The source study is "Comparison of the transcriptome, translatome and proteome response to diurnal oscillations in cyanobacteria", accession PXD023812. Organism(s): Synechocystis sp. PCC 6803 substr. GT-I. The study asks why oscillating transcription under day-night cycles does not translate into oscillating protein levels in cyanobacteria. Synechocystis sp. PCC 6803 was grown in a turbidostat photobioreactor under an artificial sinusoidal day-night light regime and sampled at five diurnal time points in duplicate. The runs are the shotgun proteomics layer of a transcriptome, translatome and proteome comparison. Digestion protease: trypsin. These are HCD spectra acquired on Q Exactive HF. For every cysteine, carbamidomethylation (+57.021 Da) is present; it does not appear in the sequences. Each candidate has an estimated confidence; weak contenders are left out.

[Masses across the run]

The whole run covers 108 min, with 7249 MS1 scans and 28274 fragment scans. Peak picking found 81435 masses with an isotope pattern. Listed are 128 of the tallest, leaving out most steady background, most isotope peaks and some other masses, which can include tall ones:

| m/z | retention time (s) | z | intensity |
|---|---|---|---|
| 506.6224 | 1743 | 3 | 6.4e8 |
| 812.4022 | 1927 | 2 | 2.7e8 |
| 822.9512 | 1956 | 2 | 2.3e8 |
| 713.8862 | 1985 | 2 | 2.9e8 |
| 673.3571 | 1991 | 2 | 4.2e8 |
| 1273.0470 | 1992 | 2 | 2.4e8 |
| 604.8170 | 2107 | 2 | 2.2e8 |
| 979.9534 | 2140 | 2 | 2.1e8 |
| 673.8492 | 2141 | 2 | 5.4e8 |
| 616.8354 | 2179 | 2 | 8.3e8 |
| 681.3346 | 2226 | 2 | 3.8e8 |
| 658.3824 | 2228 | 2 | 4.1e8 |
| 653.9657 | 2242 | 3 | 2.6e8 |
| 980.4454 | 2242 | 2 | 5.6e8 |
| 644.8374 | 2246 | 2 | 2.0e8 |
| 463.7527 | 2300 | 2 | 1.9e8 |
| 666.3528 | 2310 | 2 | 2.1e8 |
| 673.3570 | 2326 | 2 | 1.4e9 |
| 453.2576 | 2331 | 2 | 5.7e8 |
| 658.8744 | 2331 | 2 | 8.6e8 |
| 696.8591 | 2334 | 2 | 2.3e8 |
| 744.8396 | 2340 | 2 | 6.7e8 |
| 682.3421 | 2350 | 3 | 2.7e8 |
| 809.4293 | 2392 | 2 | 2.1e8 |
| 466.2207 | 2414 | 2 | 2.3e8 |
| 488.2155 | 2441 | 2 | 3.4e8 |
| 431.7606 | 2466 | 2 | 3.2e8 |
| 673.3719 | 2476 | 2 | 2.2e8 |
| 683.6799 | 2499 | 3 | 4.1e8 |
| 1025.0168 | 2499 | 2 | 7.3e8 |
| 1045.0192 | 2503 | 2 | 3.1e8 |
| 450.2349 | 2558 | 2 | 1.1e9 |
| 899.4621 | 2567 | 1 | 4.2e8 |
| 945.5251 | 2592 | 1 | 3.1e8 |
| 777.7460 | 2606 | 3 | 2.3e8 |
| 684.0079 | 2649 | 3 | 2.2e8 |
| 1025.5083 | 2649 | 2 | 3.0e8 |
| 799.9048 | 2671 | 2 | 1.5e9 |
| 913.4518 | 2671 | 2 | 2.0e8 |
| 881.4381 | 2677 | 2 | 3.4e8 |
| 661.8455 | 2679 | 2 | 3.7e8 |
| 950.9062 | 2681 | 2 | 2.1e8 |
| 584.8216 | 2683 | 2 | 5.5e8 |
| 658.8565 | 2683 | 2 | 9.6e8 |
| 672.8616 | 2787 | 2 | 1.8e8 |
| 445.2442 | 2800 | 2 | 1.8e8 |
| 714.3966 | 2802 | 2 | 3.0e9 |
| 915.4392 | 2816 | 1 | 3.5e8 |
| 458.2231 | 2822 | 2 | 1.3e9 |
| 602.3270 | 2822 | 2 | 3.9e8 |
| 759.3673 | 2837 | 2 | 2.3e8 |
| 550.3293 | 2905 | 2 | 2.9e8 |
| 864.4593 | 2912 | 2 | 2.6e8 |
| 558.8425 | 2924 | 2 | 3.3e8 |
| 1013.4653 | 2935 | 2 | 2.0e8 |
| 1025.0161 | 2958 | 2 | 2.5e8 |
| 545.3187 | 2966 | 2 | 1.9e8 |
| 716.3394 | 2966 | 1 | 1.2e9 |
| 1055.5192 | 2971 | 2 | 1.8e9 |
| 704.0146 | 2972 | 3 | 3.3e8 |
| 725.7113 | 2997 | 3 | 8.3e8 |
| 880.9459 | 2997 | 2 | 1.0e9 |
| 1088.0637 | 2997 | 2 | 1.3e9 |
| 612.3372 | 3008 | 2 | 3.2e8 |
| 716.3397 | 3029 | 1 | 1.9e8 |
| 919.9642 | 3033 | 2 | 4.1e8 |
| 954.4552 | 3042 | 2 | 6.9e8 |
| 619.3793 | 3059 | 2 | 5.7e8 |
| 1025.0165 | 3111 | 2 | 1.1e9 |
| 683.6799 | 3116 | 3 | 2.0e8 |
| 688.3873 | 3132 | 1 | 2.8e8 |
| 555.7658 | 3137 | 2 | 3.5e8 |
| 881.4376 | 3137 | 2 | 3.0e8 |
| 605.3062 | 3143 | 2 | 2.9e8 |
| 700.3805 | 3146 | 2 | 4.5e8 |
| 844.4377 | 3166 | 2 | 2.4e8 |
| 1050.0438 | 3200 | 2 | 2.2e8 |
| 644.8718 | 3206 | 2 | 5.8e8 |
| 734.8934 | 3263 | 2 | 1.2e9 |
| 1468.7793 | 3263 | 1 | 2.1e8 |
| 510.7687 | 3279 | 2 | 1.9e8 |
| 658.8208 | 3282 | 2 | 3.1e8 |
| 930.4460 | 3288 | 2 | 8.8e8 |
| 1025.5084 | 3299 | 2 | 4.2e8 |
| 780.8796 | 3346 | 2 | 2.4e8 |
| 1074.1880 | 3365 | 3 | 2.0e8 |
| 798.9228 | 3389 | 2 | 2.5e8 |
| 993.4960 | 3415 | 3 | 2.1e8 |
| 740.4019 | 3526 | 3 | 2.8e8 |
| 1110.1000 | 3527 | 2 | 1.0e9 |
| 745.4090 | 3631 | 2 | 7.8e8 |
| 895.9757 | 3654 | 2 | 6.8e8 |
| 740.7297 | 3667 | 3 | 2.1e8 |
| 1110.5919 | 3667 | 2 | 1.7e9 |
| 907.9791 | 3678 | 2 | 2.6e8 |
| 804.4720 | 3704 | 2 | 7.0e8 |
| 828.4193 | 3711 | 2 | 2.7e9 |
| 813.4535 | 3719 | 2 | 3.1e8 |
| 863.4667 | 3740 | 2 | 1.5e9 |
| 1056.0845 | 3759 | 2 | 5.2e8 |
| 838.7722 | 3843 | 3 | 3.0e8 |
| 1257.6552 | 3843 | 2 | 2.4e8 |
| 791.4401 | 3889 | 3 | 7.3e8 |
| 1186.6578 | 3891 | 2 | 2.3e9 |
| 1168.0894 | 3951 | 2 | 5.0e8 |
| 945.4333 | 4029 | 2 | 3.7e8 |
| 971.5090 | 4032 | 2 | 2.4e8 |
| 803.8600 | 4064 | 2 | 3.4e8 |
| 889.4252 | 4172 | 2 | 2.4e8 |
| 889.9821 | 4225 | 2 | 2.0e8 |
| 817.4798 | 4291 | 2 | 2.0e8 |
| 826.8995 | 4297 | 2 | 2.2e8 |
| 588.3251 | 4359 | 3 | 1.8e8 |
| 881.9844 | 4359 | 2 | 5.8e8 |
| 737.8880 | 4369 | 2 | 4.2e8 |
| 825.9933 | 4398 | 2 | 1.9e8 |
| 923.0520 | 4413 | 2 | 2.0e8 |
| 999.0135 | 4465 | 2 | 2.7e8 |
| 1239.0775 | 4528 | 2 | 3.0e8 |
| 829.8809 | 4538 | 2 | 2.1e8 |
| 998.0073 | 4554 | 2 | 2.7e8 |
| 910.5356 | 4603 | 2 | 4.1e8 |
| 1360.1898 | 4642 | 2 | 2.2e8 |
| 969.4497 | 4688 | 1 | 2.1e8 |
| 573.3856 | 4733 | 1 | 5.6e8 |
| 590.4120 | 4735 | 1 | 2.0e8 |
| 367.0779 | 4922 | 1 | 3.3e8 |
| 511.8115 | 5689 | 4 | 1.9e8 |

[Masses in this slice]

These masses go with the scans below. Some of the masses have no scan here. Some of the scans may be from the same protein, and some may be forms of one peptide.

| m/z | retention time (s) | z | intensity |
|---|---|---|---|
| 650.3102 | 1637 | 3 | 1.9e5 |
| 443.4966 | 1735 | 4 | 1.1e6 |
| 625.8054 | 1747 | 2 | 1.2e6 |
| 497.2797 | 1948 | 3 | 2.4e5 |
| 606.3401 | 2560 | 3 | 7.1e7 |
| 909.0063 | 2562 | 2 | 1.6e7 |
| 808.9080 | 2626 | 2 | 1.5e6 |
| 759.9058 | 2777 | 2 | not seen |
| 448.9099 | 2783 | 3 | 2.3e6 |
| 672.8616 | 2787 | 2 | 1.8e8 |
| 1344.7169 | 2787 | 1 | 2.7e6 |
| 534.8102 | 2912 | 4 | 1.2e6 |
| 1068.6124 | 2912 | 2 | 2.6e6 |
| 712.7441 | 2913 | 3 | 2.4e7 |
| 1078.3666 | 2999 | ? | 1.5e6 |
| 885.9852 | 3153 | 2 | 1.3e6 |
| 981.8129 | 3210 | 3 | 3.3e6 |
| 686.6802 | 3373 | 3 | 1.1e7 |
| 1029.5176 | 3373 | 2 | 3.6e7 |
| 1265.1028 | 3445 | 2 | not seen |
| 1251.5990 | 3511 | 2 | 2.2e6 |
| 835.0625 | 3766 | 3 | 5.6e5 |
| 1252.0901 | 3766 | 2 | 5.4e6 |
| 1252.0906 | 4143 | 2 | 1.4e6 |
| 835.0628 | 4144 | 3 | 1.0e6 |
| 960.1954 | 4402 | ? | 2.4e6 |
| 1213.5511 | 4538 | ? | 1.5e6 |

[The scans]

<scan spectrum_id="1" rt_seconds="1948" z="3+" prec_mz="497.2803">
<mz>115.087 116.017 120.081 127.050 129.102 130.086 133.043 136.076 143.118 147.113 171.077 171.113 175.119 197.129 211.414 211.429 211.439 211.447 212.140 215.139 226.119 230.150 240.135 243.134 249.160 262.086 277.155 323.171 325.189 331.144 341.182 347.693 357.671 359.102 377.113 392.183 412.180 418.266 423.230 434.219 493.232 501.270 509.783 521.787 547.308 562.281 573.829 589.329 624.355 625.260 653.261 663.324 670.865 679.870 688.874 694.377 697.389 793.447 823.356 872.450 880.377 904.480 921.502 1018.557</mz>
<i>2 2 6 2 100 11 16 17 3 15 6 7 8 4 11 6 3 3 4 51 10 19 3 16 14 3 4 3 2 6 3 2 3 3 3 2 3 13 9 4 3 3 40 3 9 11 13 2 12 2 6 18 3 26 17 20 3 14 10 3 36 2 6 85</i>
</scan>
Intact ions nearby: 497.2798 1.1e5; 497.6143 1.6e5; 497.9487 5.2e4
Ranking:
1) LETKPQVFETGIK - 0.99
Fragment annotation: 129.102 y_1-H2O, 1018.557 y_9, 215.139 a_2, 509.783 y_9(2+), 679.870 y_12-H2O(2+), 694.377 y_6, 230.150 int TK, 688.874 y_12(2+), 243.134 b_2, 147.113 y_1, 793.447 y_7, 418.266 y_4, 573.829 y_10(2+), 624.355 y_11(2+), 130.086 y_1-NH3, 226.119 int PQ, 547.308 y_5, 171.113 int GI, 120.081 imm(F), 921.502 y_8, 212.140 int TK-H2O, 501.270 y_9-NH3(2+), 697.389 b_6, 143.118 int GI-CO, 347.693 y_6(2+), 904.480 y_8-NH3, 325.189 int PQV

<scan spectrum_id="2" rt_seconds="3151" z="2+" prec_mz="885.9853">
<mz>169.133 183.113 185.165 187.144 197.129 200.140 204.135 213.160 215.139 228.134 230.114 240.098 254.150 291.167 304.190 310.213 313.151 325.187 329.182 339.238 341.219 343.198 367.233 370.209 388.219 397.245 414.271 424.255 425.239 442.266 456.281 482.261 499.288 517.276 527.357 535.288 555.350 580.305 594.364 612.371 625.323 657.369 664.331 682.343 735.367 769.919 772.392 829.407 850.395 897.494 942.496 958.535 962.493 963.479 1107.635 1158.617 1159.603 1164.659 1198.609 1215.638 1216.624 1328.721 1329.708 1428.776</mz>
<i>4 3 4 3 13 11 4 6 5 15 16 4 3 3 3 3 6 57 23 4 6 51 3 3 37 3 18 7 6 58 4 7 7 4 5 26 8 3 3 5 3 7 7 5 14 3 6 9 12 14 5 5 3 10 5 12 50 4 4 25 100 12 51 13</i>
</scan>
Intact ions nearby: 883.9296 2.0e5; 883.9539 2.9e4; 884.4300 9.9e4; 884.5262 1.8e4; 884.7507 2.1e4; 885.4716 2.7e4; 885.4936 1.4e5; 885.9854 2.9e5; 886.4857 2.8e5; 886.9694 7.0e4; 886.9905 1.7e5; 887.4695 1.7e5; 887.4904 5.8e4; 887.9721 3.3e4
Ranking:
1) ITQVIGPVIDAQ(+0.98)FPSGK - 0.99
Fragment annotation: 1216.624 y_12, 442.266 b_4, 325.187 b_3-H2O, 343.198 b_3, 1329.708 y_13, 1159.603 y_11, 388.219 y_4, 535.288 y_5, 329.182 int TQV, 414.271 a_4, 230.114 int TQ, 228.134 int QV, 735.367 y_7, 197.129 b_2-H2O, 1428.776 y_14, 850.395 y_8, 200.140 int QV-CO, 963.479 y_9, 555.350 b_5, 424.255 b_4-H2O, 664.331 y_6, 341.219 int QVI, 213.160 int VI, 425.239 b_4-NH3, 1107.635 b_11, 612.371 b_6, 215.139 b_2, 527.357 a_5, 1198.609 y_12-H2O, 185.165 int VI-CO, 517.276 y_5-H2O, 204.135 y_2, 769.919 y_15-H2O(2+), 580.305 y_11(2+), 254.150 int GPV, 370.209 y_4-H2O, 310.213 int PVI, 594.364 b_6-H2O, 625.323 int PVIDAQ(+0.98), 187.144 a_2, 367.233 int VIGP, 291.167 y_3

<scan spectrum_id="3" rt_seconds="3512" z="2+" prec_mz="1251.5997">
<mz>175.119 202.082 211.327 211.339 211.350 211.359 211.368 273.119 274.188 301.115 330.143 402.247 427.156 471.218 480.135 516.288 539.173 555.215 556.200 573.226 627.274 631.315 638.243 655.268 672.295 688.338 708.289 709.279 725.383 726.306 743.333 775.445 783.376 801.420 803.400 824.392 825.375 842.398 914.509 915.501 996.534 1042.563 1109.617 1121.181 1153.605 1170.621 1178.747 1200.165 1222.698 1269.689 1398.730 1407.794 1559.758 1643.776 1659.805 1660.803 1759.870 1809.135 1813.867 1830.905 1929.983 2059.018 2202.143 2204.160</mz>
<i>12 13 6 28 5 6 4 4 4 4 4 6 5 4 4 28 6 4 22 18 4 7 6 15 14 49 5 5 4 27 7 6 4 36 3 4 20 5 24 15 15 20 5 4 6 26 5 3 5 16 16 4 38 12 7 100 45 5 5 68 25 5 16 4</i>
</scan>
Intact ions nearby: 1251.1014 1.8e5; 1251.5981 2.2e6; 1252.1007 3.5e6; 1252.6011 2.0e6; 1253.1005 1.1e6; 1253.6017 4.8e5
Ranking: unidentified

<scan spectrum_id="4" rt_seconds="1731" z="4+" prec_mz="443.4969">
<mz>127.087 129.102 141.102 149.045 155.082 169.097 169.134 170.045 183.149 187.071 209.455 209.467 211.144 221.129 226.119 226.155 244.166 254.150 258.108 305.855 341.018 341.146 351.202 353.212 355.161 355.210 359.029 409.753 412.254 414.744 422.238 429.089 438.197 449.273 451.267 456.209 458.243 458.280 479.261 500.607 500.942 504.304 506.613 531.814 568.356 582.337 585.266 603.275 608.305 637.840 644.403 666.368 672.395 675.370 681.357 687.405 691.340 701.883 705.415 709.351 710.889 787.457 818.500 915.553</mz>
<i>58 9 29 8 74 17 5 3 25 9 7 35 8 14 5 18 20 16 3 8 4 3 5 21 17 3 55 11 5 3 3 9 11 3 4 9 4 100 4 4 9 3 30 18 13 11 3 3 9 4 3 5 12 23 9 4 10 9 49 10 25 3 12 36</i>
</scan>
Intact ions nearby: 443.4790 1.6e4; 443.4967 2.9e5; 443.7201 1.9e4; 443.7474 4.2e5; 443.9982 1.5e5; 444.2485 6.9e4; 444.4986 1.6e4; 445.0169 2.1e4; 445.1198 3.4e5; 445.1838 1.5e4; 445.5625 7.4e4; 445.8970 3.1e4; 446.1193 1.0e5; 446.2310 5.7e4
Ranking:
1) GPVPAGETFPIHRPAPK - 0.99
Fragment annotation: 458.280 y_8(2+), 155.082 b_2, 127.087 a_2, 705.415 y_6, 915.553 y_8, 506.613 y_14(3+), 141.102 int PA-CO, 710.889 y_13(2+), 183.149 int PI-CO, 675.370 y_12(2+), 353.212 y_6(2+), 244.166 y_2, 226.155 a_3, 531.814 y_9(2+), 355.161 int PAGE, 169.097 int PA, 254.150 b_3, 568.356 y_5, 818.500 y_7, 672.395 int PIHRPA, 409.753 y_7(2+), 582.337 y_10(2+), 691.340 b_8-H2O, 709.351 b_8, 187.071 int GE, 456.209 int PAGET, 608.305 b_7, 701.883 y_13-H2O(2+), 129.102 y_1-H2O, 681.357 a_8, 211.144 int PI, 305.855 y_8(3+), 226.119 int PAG, 666.368 y_12-H2O(2+), 412.254 y_4, 351.202 b_4, 479.261 b_6, 451.267 a_6, 603.275 int PAGETF, 258.108 int AGE, 422.238 b_5, 504.304 int PIHR

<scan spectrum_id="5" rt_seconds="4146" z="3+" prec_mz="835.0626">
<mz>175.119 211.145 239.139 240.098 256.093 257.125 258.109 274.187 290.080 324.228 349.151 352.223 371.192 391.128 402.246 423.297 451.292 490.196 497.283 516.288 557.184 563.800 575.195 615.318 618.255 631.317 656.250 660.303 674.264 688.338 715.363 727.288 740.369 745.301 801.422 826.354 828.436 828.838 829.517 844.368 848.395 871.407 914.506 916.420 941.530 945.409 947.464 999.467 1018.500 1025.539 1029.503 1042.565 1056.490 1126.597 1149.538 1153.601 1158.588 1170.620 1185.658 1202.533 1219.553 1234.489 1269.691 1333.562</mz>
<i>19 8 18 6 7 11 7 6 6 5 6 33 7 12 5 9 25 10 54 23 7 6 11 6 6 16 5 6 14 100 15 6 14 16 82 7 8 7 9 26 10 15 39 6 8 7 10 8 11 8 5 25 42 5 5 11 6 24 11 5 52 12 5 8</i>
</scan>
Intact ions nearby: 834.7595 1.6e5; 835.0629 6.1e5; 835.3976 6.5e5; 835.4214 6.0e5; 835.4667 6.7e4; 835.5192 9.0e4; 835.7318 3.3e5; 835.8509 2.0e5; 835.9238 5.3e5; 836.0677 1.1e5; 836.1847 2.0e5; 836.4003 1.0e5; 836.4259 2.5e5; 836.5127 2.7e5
Ranking:
1) N(+0.98)SAGN(+0.98)EVAVTCEVQQLLGDNQVR - 0.98
Fragment annotation: 688.338 y_6, 801.422 y_7, 914.506 y_8, 844.368 b_9, 1042.565 y_9, 1170.620 y_10, 516.288 y_4, 175.119 y_1, 745.301 b_8, 631.317 y_5, 674.264 b_7, 1234.489 b_12, 391.128 int TCE, 575.195 b_6, 1153.601 y_10-NH3, 257.125 int QQ, 490.196 int VTCE, 1333.562 b_13, 1025.539 y_9-NH3, 557.184 b_6-H2O, 826.354 b_9-H2O, 945.409 b_10, 256.093 b_3-H2O, 727.288 b_8-H2O, 274.187 y_2, 290.080 int CE, 656.250 b_7-H2O, 402.246 y_3, 1269.691 y_11

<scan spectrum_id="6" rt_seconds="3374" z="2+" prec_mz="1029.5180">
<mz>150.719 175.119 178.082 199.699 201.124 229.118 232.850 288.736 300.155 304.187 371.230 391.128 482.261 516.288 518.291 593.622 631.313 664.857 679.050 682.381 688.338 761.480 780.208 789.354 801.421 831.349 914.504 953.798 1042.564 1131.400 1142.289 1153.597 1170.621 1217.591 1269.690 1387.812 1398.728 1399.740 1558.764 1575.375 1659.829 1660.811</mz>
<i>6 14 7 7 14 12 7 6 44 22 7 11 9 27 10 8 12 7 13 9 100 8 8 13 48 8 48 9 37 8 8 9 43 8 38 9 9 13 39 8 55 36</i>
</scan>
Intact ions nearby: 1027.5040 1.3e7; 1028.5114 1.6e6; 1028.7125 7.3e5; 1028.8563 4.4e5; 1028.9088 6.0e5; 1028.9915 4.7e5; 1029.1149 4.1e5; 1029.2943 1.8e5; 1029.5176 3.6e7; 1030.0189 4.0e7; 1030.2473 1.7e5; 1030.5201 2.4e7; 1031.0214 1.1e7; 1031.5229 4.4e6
Compared with scan 5, this peptide measures about 445.14 Da lighter. The peaks in common include scan 5's y_4, y_5, y_6, y_7, y_8, y_9, y_10 and y_11. Moved by the same mass: scan 5's b_7 to 229.118 (b_2 here), b_8 to 300.155 (b_3 here).
Ranking:
1) EVAVTCEVQQLLGDNQVR - 0.99
Fragment annotation: 688.338 y_6, 801.421 y_7, 914.504 y_8, 300.155 b_3, 1170.621 y_10, 1558.764 y_13, 1269.690 y_11, 1042.564 y_9, 516.288 y_4, 175.119 y_1, 201.124 a_2, 1399.740 y_12 13C, 631.313 y_5, 229.118 b_2, 391.128 int TCE, 1153.597 y_10-NH3, 1398.728 y_12, 482.261 b_5-H2O, 371.230 int VAVT

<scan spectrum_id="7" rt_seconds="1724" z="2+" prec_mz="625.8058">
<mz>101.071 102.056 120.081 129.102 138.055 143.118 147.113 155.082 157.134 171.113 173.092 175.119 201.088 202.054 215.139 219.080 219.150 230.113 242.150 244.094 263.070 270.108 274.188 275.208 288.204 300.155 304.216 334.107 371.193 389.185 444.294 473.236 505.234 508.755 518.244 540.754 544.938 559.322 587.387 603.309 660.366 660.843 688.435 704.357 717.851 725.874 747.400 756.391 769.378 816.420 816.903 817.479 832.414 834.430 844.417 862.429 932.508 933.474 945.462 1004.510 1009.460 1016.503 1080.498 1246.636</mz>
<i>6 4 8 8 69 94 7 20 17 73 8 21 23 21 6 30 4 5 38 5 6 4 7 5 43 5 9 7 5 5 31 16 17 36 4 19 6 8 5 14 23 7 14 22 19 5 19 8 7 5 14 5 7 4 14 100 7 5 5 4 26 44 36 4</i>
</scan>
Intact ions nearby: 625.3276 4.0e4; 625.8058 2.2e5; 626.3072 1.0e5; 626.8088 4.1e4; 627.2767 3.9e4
Ranking:
1) AVAM(+15.99)S(+27.99)STDGLVR - 0.90
Fragment annotation: 862.429 y_8, 143.118 a_2, 171.113 b_2, 1016.503 y_10-CH4SO, 242.150 b_3, 1080.498 y_10, 508.755 y_10-CH4SO(2+), 444.294 y_4, 219.080 int AM(+15.99), 1009.460 y_9, 660.366 y_6, 175.119 y_1, 540.754 y_10(2+), 747.400 y_7, 505.234 y_9(2+), 473.236 y_9-CH4SO(2+), 844.417 y_8-H2O, 559.322 y_5, 334.107 int AM(+15.99)S(+27.99), 274.188 y_2, 263.070 int M(+15.99)S(+27.99), 945.462 y_9-CH4SO, 389.185 b_4

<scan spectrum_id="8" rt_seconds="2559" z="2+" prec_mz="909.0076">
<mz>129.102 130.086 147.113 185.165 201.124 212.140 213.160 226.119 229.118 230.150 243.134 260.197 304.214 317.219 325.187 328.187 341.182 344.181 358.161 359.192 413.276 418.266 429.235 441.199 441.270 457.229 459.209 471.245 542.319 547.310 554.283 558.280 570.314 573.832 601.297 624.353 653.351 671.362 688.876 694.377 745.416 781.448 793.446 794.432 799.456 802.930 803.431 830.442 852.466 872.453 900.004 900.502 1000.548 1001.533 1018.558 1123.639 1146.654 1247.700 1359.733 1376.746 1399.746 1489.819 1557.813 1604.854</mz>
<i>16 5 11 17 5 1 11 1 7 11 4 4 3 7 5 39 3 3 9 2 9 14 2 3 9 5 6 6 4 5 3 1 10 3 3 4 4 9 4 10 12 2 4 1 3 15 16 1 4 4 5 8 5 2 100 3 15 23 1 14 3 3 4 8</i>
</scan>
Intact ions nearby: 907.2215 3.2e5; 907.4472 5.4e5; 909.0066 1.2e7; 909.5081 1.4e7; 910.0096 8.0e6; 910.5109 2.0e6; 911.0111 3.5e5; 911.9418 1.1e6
Compared with scan 1, this peptide measures about 327.18 Da heavier. The peaks in common include scan 1's y_4, y_5, y_6, y_7, y_9, y_10(2+), y_11(2+) and y_12(2+). Moved by the same mass: that scan's b_2 to 570.314 (b_5 here).
Ranking:
1) LVDLETKPQVFETGIK - 0.99
Fragment annotation: 1018.558 y_9, 328.187 b_3, 1247.700 y_11, 185.165 a_2, 803.431 y_14(2+) 13C, 129.102 y_1-H2O, 1146.654 y_10, 802.930 y_14(2+), 1376.746 y_12, 418.266 y_4, 745.416 y_13(2+), 213.160 b_2, 230.150 int TK, 147.113 y_1, 570.314 b_5, 694.377 y_6, 671.362 b_6, 358.161 int DLE, 413.276 a_4, 441.270 b_4, 1604.854 y_14, 900.502 p-NH3(2+), 229.118 int DL, 317.219 y_3, 459.209 int DLET, 457.229 int VDLE, 900.004 p-H2O(2+), 130.086 y_1-NH3, 201.124 int DL-CO, 547.310 y_5, 1000.548 y_9-H2O, 325.187 int PQV, 624.353 y_11(2+), 243.134 int LE, 542.319 a_5, 852.466 y_15(2+), 1557.813 b_14, 688.876 y_12(2+), 653.351 b_6-H2O, 793.446 y_7, 260.197 y_2, 1399.746 b_12, 799.456 b_7, 1123.639 b_10, 341.182 int ETK-H2O, 601.297 int PQVFE, 573.832 y_10(2+), 1489.819 y_13, 344.181 int LET, 359.192 int ETK, 781.448 b_7-H2O, 1001.533 y_9-NH3, 226.119 int PQ, 212.140 int TK-H2O

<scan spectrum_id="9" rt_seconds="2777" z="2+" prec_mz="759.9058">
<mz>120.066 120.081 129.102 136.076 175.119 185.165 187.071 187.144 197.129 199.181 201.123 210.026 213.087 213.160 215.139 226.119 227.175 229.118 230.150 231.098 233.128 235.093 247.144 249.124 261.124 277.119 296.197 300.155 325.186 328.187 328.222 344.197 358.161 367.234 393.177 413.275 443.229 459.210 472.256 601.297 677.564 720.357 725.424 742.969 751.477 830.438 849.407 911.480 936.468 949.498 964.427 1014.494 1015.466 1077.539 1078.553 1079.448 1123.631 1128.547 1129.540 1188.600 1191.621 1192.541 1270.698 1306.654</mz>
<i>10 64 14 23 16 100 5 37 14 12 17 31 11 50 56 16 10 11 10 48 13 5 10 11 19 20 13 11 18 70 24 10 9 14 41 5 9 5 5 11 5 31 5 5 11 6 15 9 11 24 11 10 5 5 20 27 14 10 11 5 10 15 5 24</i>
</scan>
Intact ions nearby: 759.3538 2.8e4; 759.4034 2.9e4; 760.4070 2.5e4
Relative to scan 8, this peptide measures about 298.20 Da lighter. Shared peaks include scan 8's b_2, b_3 and b_10. Shifted by that mass: that scan's y_4 to 120.066 (y_1 here), y_9 to 720.357 (y_6 here), y_11 to 949.498 (y_8 here), y_12 to 1078.553 (y_9 here), y_13 to 1191.621 (y_10 here).
Ranking:
1) LVDLETKPQVFET - 0.99
Fragment annotation: 185.165 a_2, 328.187 b_3, 120.081 imm(F), 213.160 b_2, 231.098 y_2-H2O, 720.357 y_6, 949.498 y_8, 1306.654 y_11, 277.119 int FE, 1078.553 y_9, 325.186 int PQV, 201.123 int DL-CO, 226.119 int PQ, 1123.631 b_10, 601.297 int PQVFE, 249.124 int FE-CO, 229.118 int DL, 247.144 int VF, 230.150 int TK, 120.066 y_1, 1191.621 y_10, 358.161 int DLE, 830.438 y_7-H2O, 472.256 int PQVF, 1270.698 b_11, 459.210 int DLET

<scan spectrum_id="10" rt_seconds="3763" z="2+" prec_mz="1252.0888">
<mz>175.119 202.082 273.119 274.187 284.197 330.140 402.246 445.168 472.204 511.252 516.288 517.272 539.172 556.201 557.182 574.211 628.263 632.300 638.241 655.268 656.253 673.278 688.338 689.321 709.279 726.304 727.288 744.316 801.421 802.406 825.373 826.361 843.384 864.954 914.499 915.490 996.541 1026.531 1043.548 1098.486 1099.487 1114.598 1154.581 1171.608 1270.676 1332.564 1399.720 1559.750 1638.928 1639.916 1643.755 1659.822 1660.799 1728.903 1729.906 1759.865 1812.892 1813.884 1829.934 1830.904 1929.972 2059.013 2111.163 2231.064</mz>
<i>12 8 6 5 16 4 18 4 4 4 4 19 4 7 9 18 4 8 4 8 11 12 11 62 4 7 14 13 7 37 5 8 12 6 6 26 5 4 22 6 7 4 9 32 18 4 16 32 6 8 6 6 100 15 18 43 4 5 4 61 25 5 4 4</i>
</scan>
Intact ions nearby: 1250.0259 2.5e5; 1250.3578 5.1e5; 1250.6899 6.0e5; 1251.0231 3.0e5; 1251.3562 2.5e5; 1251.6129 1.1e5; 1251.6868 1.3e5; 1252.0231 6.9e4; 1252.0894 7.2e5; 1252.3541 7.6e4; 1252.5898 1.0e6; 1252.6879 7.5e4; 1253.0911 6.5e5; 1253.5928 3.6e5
Same neutral mass as scan 5, at another charge, but 6 min earlier. A modification may sit on another residue here, which would move the fragments between the two sites. The peaks in common include that scan's y_1, y_2 and y_3.
Ranking:
1) NSAGN(+0.98)EVAVTCEVQQLLGDN(+0.98)QVR - 0.98
Fragment annotation: 1660.799 y_14, 689.321 y_6, 1830.904 y_16, 1759.865 y_15, 802.406 y_7, 1171.608 y_10, 1559.750 y_13, 915.490 y_8, 1929.972 y_17, 1043.548 y_9, 517.272 y_4, 574.211 b_6, 1270.676 y_11, 402.246 y_3, 284.197 int LLG, 1399.720 y_12, 727.288 b_8-NH3, 744.316 b_8, 175.119 y_1, 843.384 b_9, 673.278 b_7, 656.253 b_7-NH3, 1154.581 y_10-NH3, 557.182 b_6-NH3, 826.361 b_9-NH3, 202.082 b_2, 632.300 y_5, 655.268 b_7-H2O, 556.201 b_6-H2O, 726.304 b_8-H2O, 273.119 b_3, 274.187 y_2, 825.373 b_9-H2O, 1813.884 y_16-NH3, 2059.013 y_18, 1332.564 b_13, 1026.531 y_9-NH3, 330.140 b_4, 2231.064 y_20, 1812.892 y_16-H2O, 445.168 b_5

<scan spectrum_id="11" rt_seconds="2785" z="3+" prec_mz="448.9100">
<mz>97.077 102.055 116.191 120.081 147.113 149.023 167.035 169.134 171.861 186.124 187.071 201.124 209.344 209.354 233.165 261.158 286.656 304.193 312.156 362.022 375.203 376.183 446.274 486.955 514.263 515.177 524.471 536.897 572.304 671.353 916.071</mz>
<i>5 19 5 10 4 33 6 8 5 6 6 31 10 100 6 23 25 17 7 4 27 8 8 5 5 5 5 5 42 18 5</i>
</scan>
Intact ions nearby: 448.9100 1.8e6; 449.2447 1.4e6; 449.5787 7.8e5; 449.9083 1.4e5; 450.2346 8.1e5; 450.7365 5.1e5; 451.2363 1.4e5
Ranking:
1) IFNVLGEPVDNK - 0.90
Fragment annotation: 572.304 y_5, 375.203 b_3, 286.656 y_5(2+), 261.158 b_2, 102.055 imm(E), 120.081 imm(F), 376.183 y_3, 312.156 int PVD, 233.165 a_2, 147.113 y_1

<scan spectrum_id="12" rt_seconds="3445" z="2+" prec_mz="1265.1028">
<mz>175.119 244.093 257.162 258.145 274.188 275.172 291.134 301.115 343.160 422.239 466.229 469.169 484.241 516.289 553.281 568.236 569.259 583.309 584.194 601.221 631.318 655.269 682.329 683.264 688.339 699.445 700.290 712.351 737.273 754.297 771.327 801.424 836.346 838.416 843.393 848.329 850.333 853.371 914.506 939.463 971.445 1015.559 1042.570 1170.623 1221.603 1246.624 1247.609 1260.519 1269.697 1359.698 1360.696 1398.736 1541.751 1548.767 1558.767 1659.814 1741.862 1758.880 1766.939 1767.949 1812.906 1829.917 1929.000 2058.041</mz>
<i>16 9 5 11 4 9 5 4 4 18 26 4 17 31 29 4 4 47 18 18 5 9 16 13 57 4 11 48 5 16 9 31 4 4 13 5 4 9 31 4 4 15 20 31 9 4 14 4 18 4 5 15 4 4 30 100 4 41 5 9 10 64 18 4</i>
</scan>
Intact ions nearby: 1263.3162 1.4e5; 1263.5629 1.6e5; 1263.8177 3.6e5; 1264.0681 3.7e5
Against scan 5, this peptide measures about 26.03 Da heavier. The peaks in common include that scan's y_4, y_5, y_6, y_7, y_8, y_9, y_10 and y_11. Moved by the same mass: scan 5's b_6 to 601.221, b_7 to 700.290, b_8 to 771.327, b_10 to 971.445, b_12 to 1260.519.
Ranking:
1) NS(+27.99)AGNEVAVTCEVQQLLGDNQVR - 0.85
Fragment annotation: 1659.814 y_14, 1829.917 y_16, 688.339 y_6, 1758.880 y_15, 516.289 y_4, 1170.623 y_10, 914.506 y_8, 801.424 y_7, 1558.767 y_13, 1042.570 y_9, 1269.697 y_11, 584.194 b_6-NH3, 1929.000 y_17, 601.221 b_6, 175.119 y_1, 754.297 b_8-NH3, 1398.736 y_12, 683.264 b_7-NH3, 700.290 b_7, 1812.906 y_16-NH3, 853.371 b_9-NH3, 244.093 int NE, 771.327 b_8, 631.318 y_5, 257.162 y_2-NH3, 2058.041 y_18, 274.188 y_2, 1741.862 y_15-NH3, 971.445 b_10, 1260.519 b_12, 301.115 b_3, 1541.751 y_13-NH3, 343.160 int NEV

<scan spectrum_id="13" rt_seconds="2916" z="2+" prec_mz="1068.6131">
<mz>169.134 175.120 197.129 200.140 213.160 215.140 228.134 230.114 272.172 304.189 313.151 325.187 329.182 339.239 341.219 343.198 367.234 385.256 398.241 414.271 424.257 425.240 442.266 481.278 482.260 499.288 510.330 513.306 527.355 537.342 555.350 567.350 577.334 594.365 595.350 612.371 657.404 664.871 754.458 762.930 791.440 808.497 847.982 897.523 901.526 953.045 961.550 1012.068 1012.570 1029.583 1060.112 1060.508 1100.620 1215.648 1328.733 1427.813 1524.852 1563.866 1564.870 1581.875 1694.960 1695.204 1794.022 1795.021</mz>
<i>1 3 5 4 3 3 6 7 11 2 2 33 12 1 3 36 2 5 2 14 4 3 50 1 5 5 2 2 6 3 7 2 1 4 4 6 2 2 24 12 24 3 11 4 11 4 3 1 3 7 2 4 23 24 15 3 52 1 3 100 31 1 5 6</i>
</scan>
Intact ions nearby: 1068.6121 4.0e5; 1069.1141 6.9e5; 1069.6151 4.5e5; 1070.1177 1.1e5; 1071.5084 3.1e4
Compared with scan 2, the neutral mass is about 365.26 Da heavier. Shared peaks include that scan's b_2, b_3, b_4, b_5 and b_6. Shifted by that mass: that scan's y_6 to 1029.583 (y_9 here), y_7 to 1100.620 (y_10 here), y_8 to 1215.648 (y_11 here), y_9 to 1328.733 (y_12 here), y_11 to 1524.852 (y_14 here).
Ranking:
1) ITQVIGPVIDAQFPSGKLPR - 0.99
Fragment annotation: 1581.875 y_15, 1524.852 y_14, 442.266 b_4, 343.198 b_3, 325.187 b_3-H2O, 1694.960 y_16, 754.458 y_7, 791.440 y_15(2+), 1215.648 y_11, 1100.620 y_10, 1328.733 y_12, 414.271 a_4, 762.930 y_14(2+), 329.182 int TQV, 847.982 y_16(2+), 901.526 y_8, 272.172 y_2, 555.350 b_5, 1029.583 y_9, 230.114 int TQ, 1795.021 y_17 13C, 612.371 b_6, 527.355 a_5, 228.134 int QV, 1794.022 y_17, 197.129 b_2-H2O, 385.256 y_3, 897.523 y_17(2+), 594.365 b_6-H2O, 200.140 int QV-CO, 595.350 b_6-NH3, 424.257 b_4-H2O, 808.497 b_8, 1427.813 y_13, 213.160 int VI, 961.550 y_18(2+), 425.240 b_4-NH3, 537.342 b_5-H2O, 215.140 b_2, 1012.570 y_19(2+) 13C, 175.120 y_1, 341.219 int QVI, 367.234 int VIGP, 657.404 y_6, 398.241 int QVIG, 664.871 y_12(2+), 339.239 int KLP, 1012.068 y_19(2+), 1563.866 y_15-H2O

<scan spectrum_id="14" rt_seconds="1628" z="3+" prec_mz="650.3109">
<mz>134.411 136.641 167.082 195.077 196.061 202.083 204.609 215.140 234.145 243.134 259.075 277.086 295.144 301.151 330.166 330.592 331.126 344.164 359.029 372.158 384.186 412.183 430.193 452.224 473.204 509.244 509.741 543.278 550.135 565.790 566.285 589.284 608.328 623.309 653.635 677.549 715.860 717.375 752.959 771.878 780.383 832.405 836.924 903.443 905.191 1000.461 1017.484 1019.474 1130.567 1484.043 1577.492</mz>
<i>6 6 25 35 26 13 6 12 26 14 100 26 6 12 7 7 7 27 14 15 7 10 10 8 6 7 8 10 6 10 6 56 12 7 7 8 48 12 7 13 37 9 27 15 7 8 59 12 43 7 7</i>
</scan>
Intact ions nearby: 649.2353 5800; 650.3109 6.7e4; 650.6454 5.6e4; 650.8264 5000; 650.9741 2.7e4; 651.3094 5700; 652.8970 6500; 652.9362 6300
Ranking:
1) EM(+15.99)IESNVINADKPEESK - 0.99
Fragment annotation: 259.075 b_2-H2O, 1017.484 y_9, 589.284 y_5, 715.860 y_13(2+), 1130.567 y_10, 780.383 y_14(2+), 836.924 y_15(2+), 277.086 b_2, 234.145 y_2, 903.443 y_8, 372.158 b_3-H2O, 243.134 int IE, 202.083 int SN, 771.878 y_14-NH3(2+), 215.140 int IE-CO, 301.151 int SNV, 717.375 y_6, 565.790 y_10(2+), 430.193 int ESNV, 832.405 y_7, 509.741 y_9(2+) 13C, 452.224 y_8(2+), 1000.461 y_9-NH3, 330.166 int IES, 331.126 int ESN, 509.244 y_9(2+), 295.144 y_5(2+)

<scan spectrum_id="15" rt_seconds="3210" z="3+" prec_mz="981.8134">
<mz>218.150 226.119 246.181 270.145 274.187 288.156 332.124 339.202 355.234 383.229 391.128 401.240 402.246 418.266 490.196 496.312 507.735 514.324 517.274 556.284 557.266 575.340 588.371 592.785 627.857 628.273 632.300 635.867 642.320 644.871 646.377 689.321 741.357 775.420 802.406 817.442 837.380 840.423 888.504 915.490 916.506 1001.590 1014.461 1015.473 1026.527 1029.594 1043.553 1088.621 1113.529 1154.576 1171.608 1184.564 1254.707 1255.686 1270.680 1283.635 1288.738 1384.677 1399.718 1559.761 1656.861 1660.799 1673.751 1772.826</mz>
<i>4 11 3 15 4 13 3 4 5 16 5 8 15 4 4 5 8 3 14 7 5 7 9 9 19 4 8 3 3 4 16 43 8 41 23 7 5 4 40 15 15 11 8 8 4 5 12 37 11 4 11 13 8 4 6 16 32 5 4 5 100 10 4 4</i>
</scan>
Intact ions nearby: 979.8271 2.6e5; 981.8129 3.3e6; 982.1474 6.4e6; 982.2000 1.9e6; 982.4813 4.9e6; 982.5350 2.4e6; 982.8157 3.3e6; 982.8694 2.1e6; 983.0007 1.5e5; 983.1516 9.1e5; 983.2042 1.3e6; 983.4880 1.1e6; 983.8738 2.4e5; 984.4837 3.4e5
Against scan 10, this peptide measures about 440.26 Da heavier. Recurring here: that scan's y_7, y_8, y_9, y_10, y_11, y_12, y_13 and y_14. Shifted by that mass: scan 10's b_6 to 1014.461 (b_10 here), b_7 to 1113.529 (b_11 here), b_8 to 1184.564 (b_12 here), b_9 to 1283.635 (b_13 here), b_13 to 1772.826 (b_17 here).
Ranking:
1) VQGRN(+0.98)SAGNEVAVTCEVQQLLGDN(+0.98)QVR - 0.80
2) VQ(+0.98)GRNSAGNEVAVTCEVQQLLGDN(+0.98)QVR - 0.10
Fragment annotation under the best match: 689.321 y_6, 802.406 y_7, 1283.635 b_13, 402.246 y_3, 915.490 y_8, 517.274 y_4, 1184.564 b_12, 1043.553 y_9, 1171.608 y_10, 1113.529 b_11, 1660.799 y_14, 592.785 b_12(2+), 1015.473 b_10 13C, 1014.461 b_10, 507.735 b_10(2+), 632.300 y_5, 556.284 b_5, 1270.680 y_11, 1384.677 b_14, 837.380 b_16(2+), 391.128 int TCE, 355.234 int QLL, 1559.761 y_13, 557.266 b_11(2+), 274.187 y_2, 1772.826 b_17, 1026.527 y_9-NH3, 490.196 int VTCE, 1154.576 y_10-NH3, 1673.751 b_16, 1399.718 y_12, 642.320 b_13(2+)

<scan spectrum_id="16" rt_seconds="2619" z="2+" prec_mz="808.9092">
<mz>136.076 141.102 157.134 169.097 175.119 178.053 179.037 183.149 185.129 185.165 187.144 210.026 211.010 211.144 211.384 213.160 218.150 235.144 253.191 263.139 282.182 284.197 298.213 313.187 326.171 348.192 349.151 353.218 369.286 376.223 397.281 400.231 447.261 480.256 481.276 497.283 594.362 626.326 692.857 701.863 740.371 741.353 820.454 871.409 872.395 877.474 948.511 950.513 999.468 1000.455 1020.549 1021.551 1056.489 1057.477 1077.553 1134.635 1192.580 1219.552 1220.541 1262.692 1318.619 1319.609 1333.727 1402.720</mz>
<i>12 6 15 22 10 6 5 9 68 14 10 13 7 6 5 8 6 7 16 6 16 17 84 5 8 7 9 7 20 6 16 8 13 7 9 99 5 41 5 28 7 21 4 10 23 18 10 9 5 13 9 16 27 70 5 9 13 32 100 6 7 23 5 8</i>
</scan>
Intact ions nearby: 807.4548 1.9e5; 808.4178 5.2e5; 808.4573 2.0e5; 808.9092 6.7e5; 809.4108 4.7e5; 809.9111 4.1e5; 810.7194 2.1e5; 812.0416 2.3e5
Ranking:
1) IALVYGQMN(+0.98)EPPGAR - 0.98
Fragment annotation: 1220.541 y_11, 497.283 y_5, 298.213 b_3, 1057.477 y_10, 185.129 b_2, 626.326 y_6, 872.395 y_8, 1319.609 y_12, 741.353 y_7, 369.286 a_4, 284.197 int ALV, 397.281 b_4, 157.134 a_2, 185.165 int LV-CO, 1000.455 y_9, 447.261 int ALVY, 136.076 imm(Y), 175.119 y_1, 349.151 int YGQ, 400.231 y_4, 213.160 int LV, 480.256 y_5-NH3, 235.144 int VY-CO, 376.223 int LVY, 263.139 int VY

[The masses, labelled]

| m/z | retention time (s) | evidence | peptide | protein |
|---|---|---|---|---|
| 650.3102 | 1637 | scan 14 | EM(+15.99)IESNVINADKPEESK | atpD |
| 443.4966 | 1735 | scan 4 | GPVPAGETFPIHRPAPK | atpD |
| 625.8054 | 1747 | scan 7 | AVAM(+15.99)S(+27.99)STDGLVR | atpD |
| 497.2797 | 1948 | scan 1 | LETKPQVFETGIK | atpD |
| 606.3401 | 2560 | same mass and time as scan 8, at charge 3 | LVDLETKPQVFETGIK | atpD |
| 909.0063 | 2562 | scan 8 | LVDLETKPQVFETGIK | atpD |
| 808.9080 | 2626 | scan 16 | IALVYGQMN(+0.98)EPPGAR | atpD |
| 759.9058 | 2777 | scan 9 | LVDLETKPQVFET | atpD |
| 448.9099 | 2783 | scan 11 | IFNVLGEPVDNK | atpD |
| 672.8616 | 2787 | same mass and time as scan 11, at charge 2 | IFNVLGEPVDNK | atpD |
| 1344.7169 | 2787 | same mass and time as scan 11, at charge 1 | IFNVLGEPVDNK | atpD |
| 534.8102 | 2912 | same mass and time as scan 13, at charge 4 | ITQVIGPVIDAQFPSGKLPR | atpD |
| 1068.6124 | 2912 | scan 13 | ITQVIGPVIDAQFPSGKLPR | atpD |
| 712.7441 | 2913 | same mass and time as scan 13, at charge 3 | ITQVIGPVIDAQFPSGKLPR | atpD |
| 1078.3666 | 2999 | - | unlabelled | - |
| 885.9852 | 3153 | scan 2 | ITQVIGPVIDAQ(+0.98)FPSGK | atpD |
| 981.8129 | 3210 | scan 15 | VQGRN(+0.98)SAGNEVAVTCEVQQLLGDN(+0.98)QVR (site uncertain) | atpD |
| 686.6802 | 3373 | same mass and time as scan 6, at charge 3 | EVAVTCEVQQLLGDNQVR | atpD |
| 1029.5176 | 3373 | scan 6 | EVAVTCEVQQLLGDNQVR | atpD |
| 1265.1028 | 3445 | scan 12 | NS(+27.99)AGNEVAVTCEVQQLLGDNQVR | atpD |
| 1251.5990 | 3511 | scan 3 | unlabelled | - |
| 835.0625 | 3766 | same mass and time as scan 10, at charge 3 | NSAGN(+0.98)EVAVTCEVQQLLGDN(+0.98)QVR | atpD |
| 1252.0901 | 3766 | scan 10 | NSAGN(+0.98)EVAVTCEVQQLLGDN(+0.98)QVR | atpD |
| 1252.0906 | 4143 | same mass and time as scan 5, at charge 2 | N(+0.98)SAGN(+0.98)EVAVTCEVQQLLGDNQVR | atpD |
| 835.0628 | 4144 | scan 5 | N(+0.98)SAGN(+0.98)EVAVTCEVQQLLGDNQVR | atpD |
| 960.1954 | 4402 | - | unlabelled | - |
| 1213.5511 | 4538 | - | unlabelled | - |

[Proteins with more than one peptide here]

- Scans 1, 2, 4, 5, 6, 7, 8, 9, 10, 11, 12, 13, 14, 15 and 16: 13 peptides of ATP synthase subunit beta (atpD, P26527). These scans cover residues 13-32, 39-77, 100-144 and 205-236 of its 483 residues.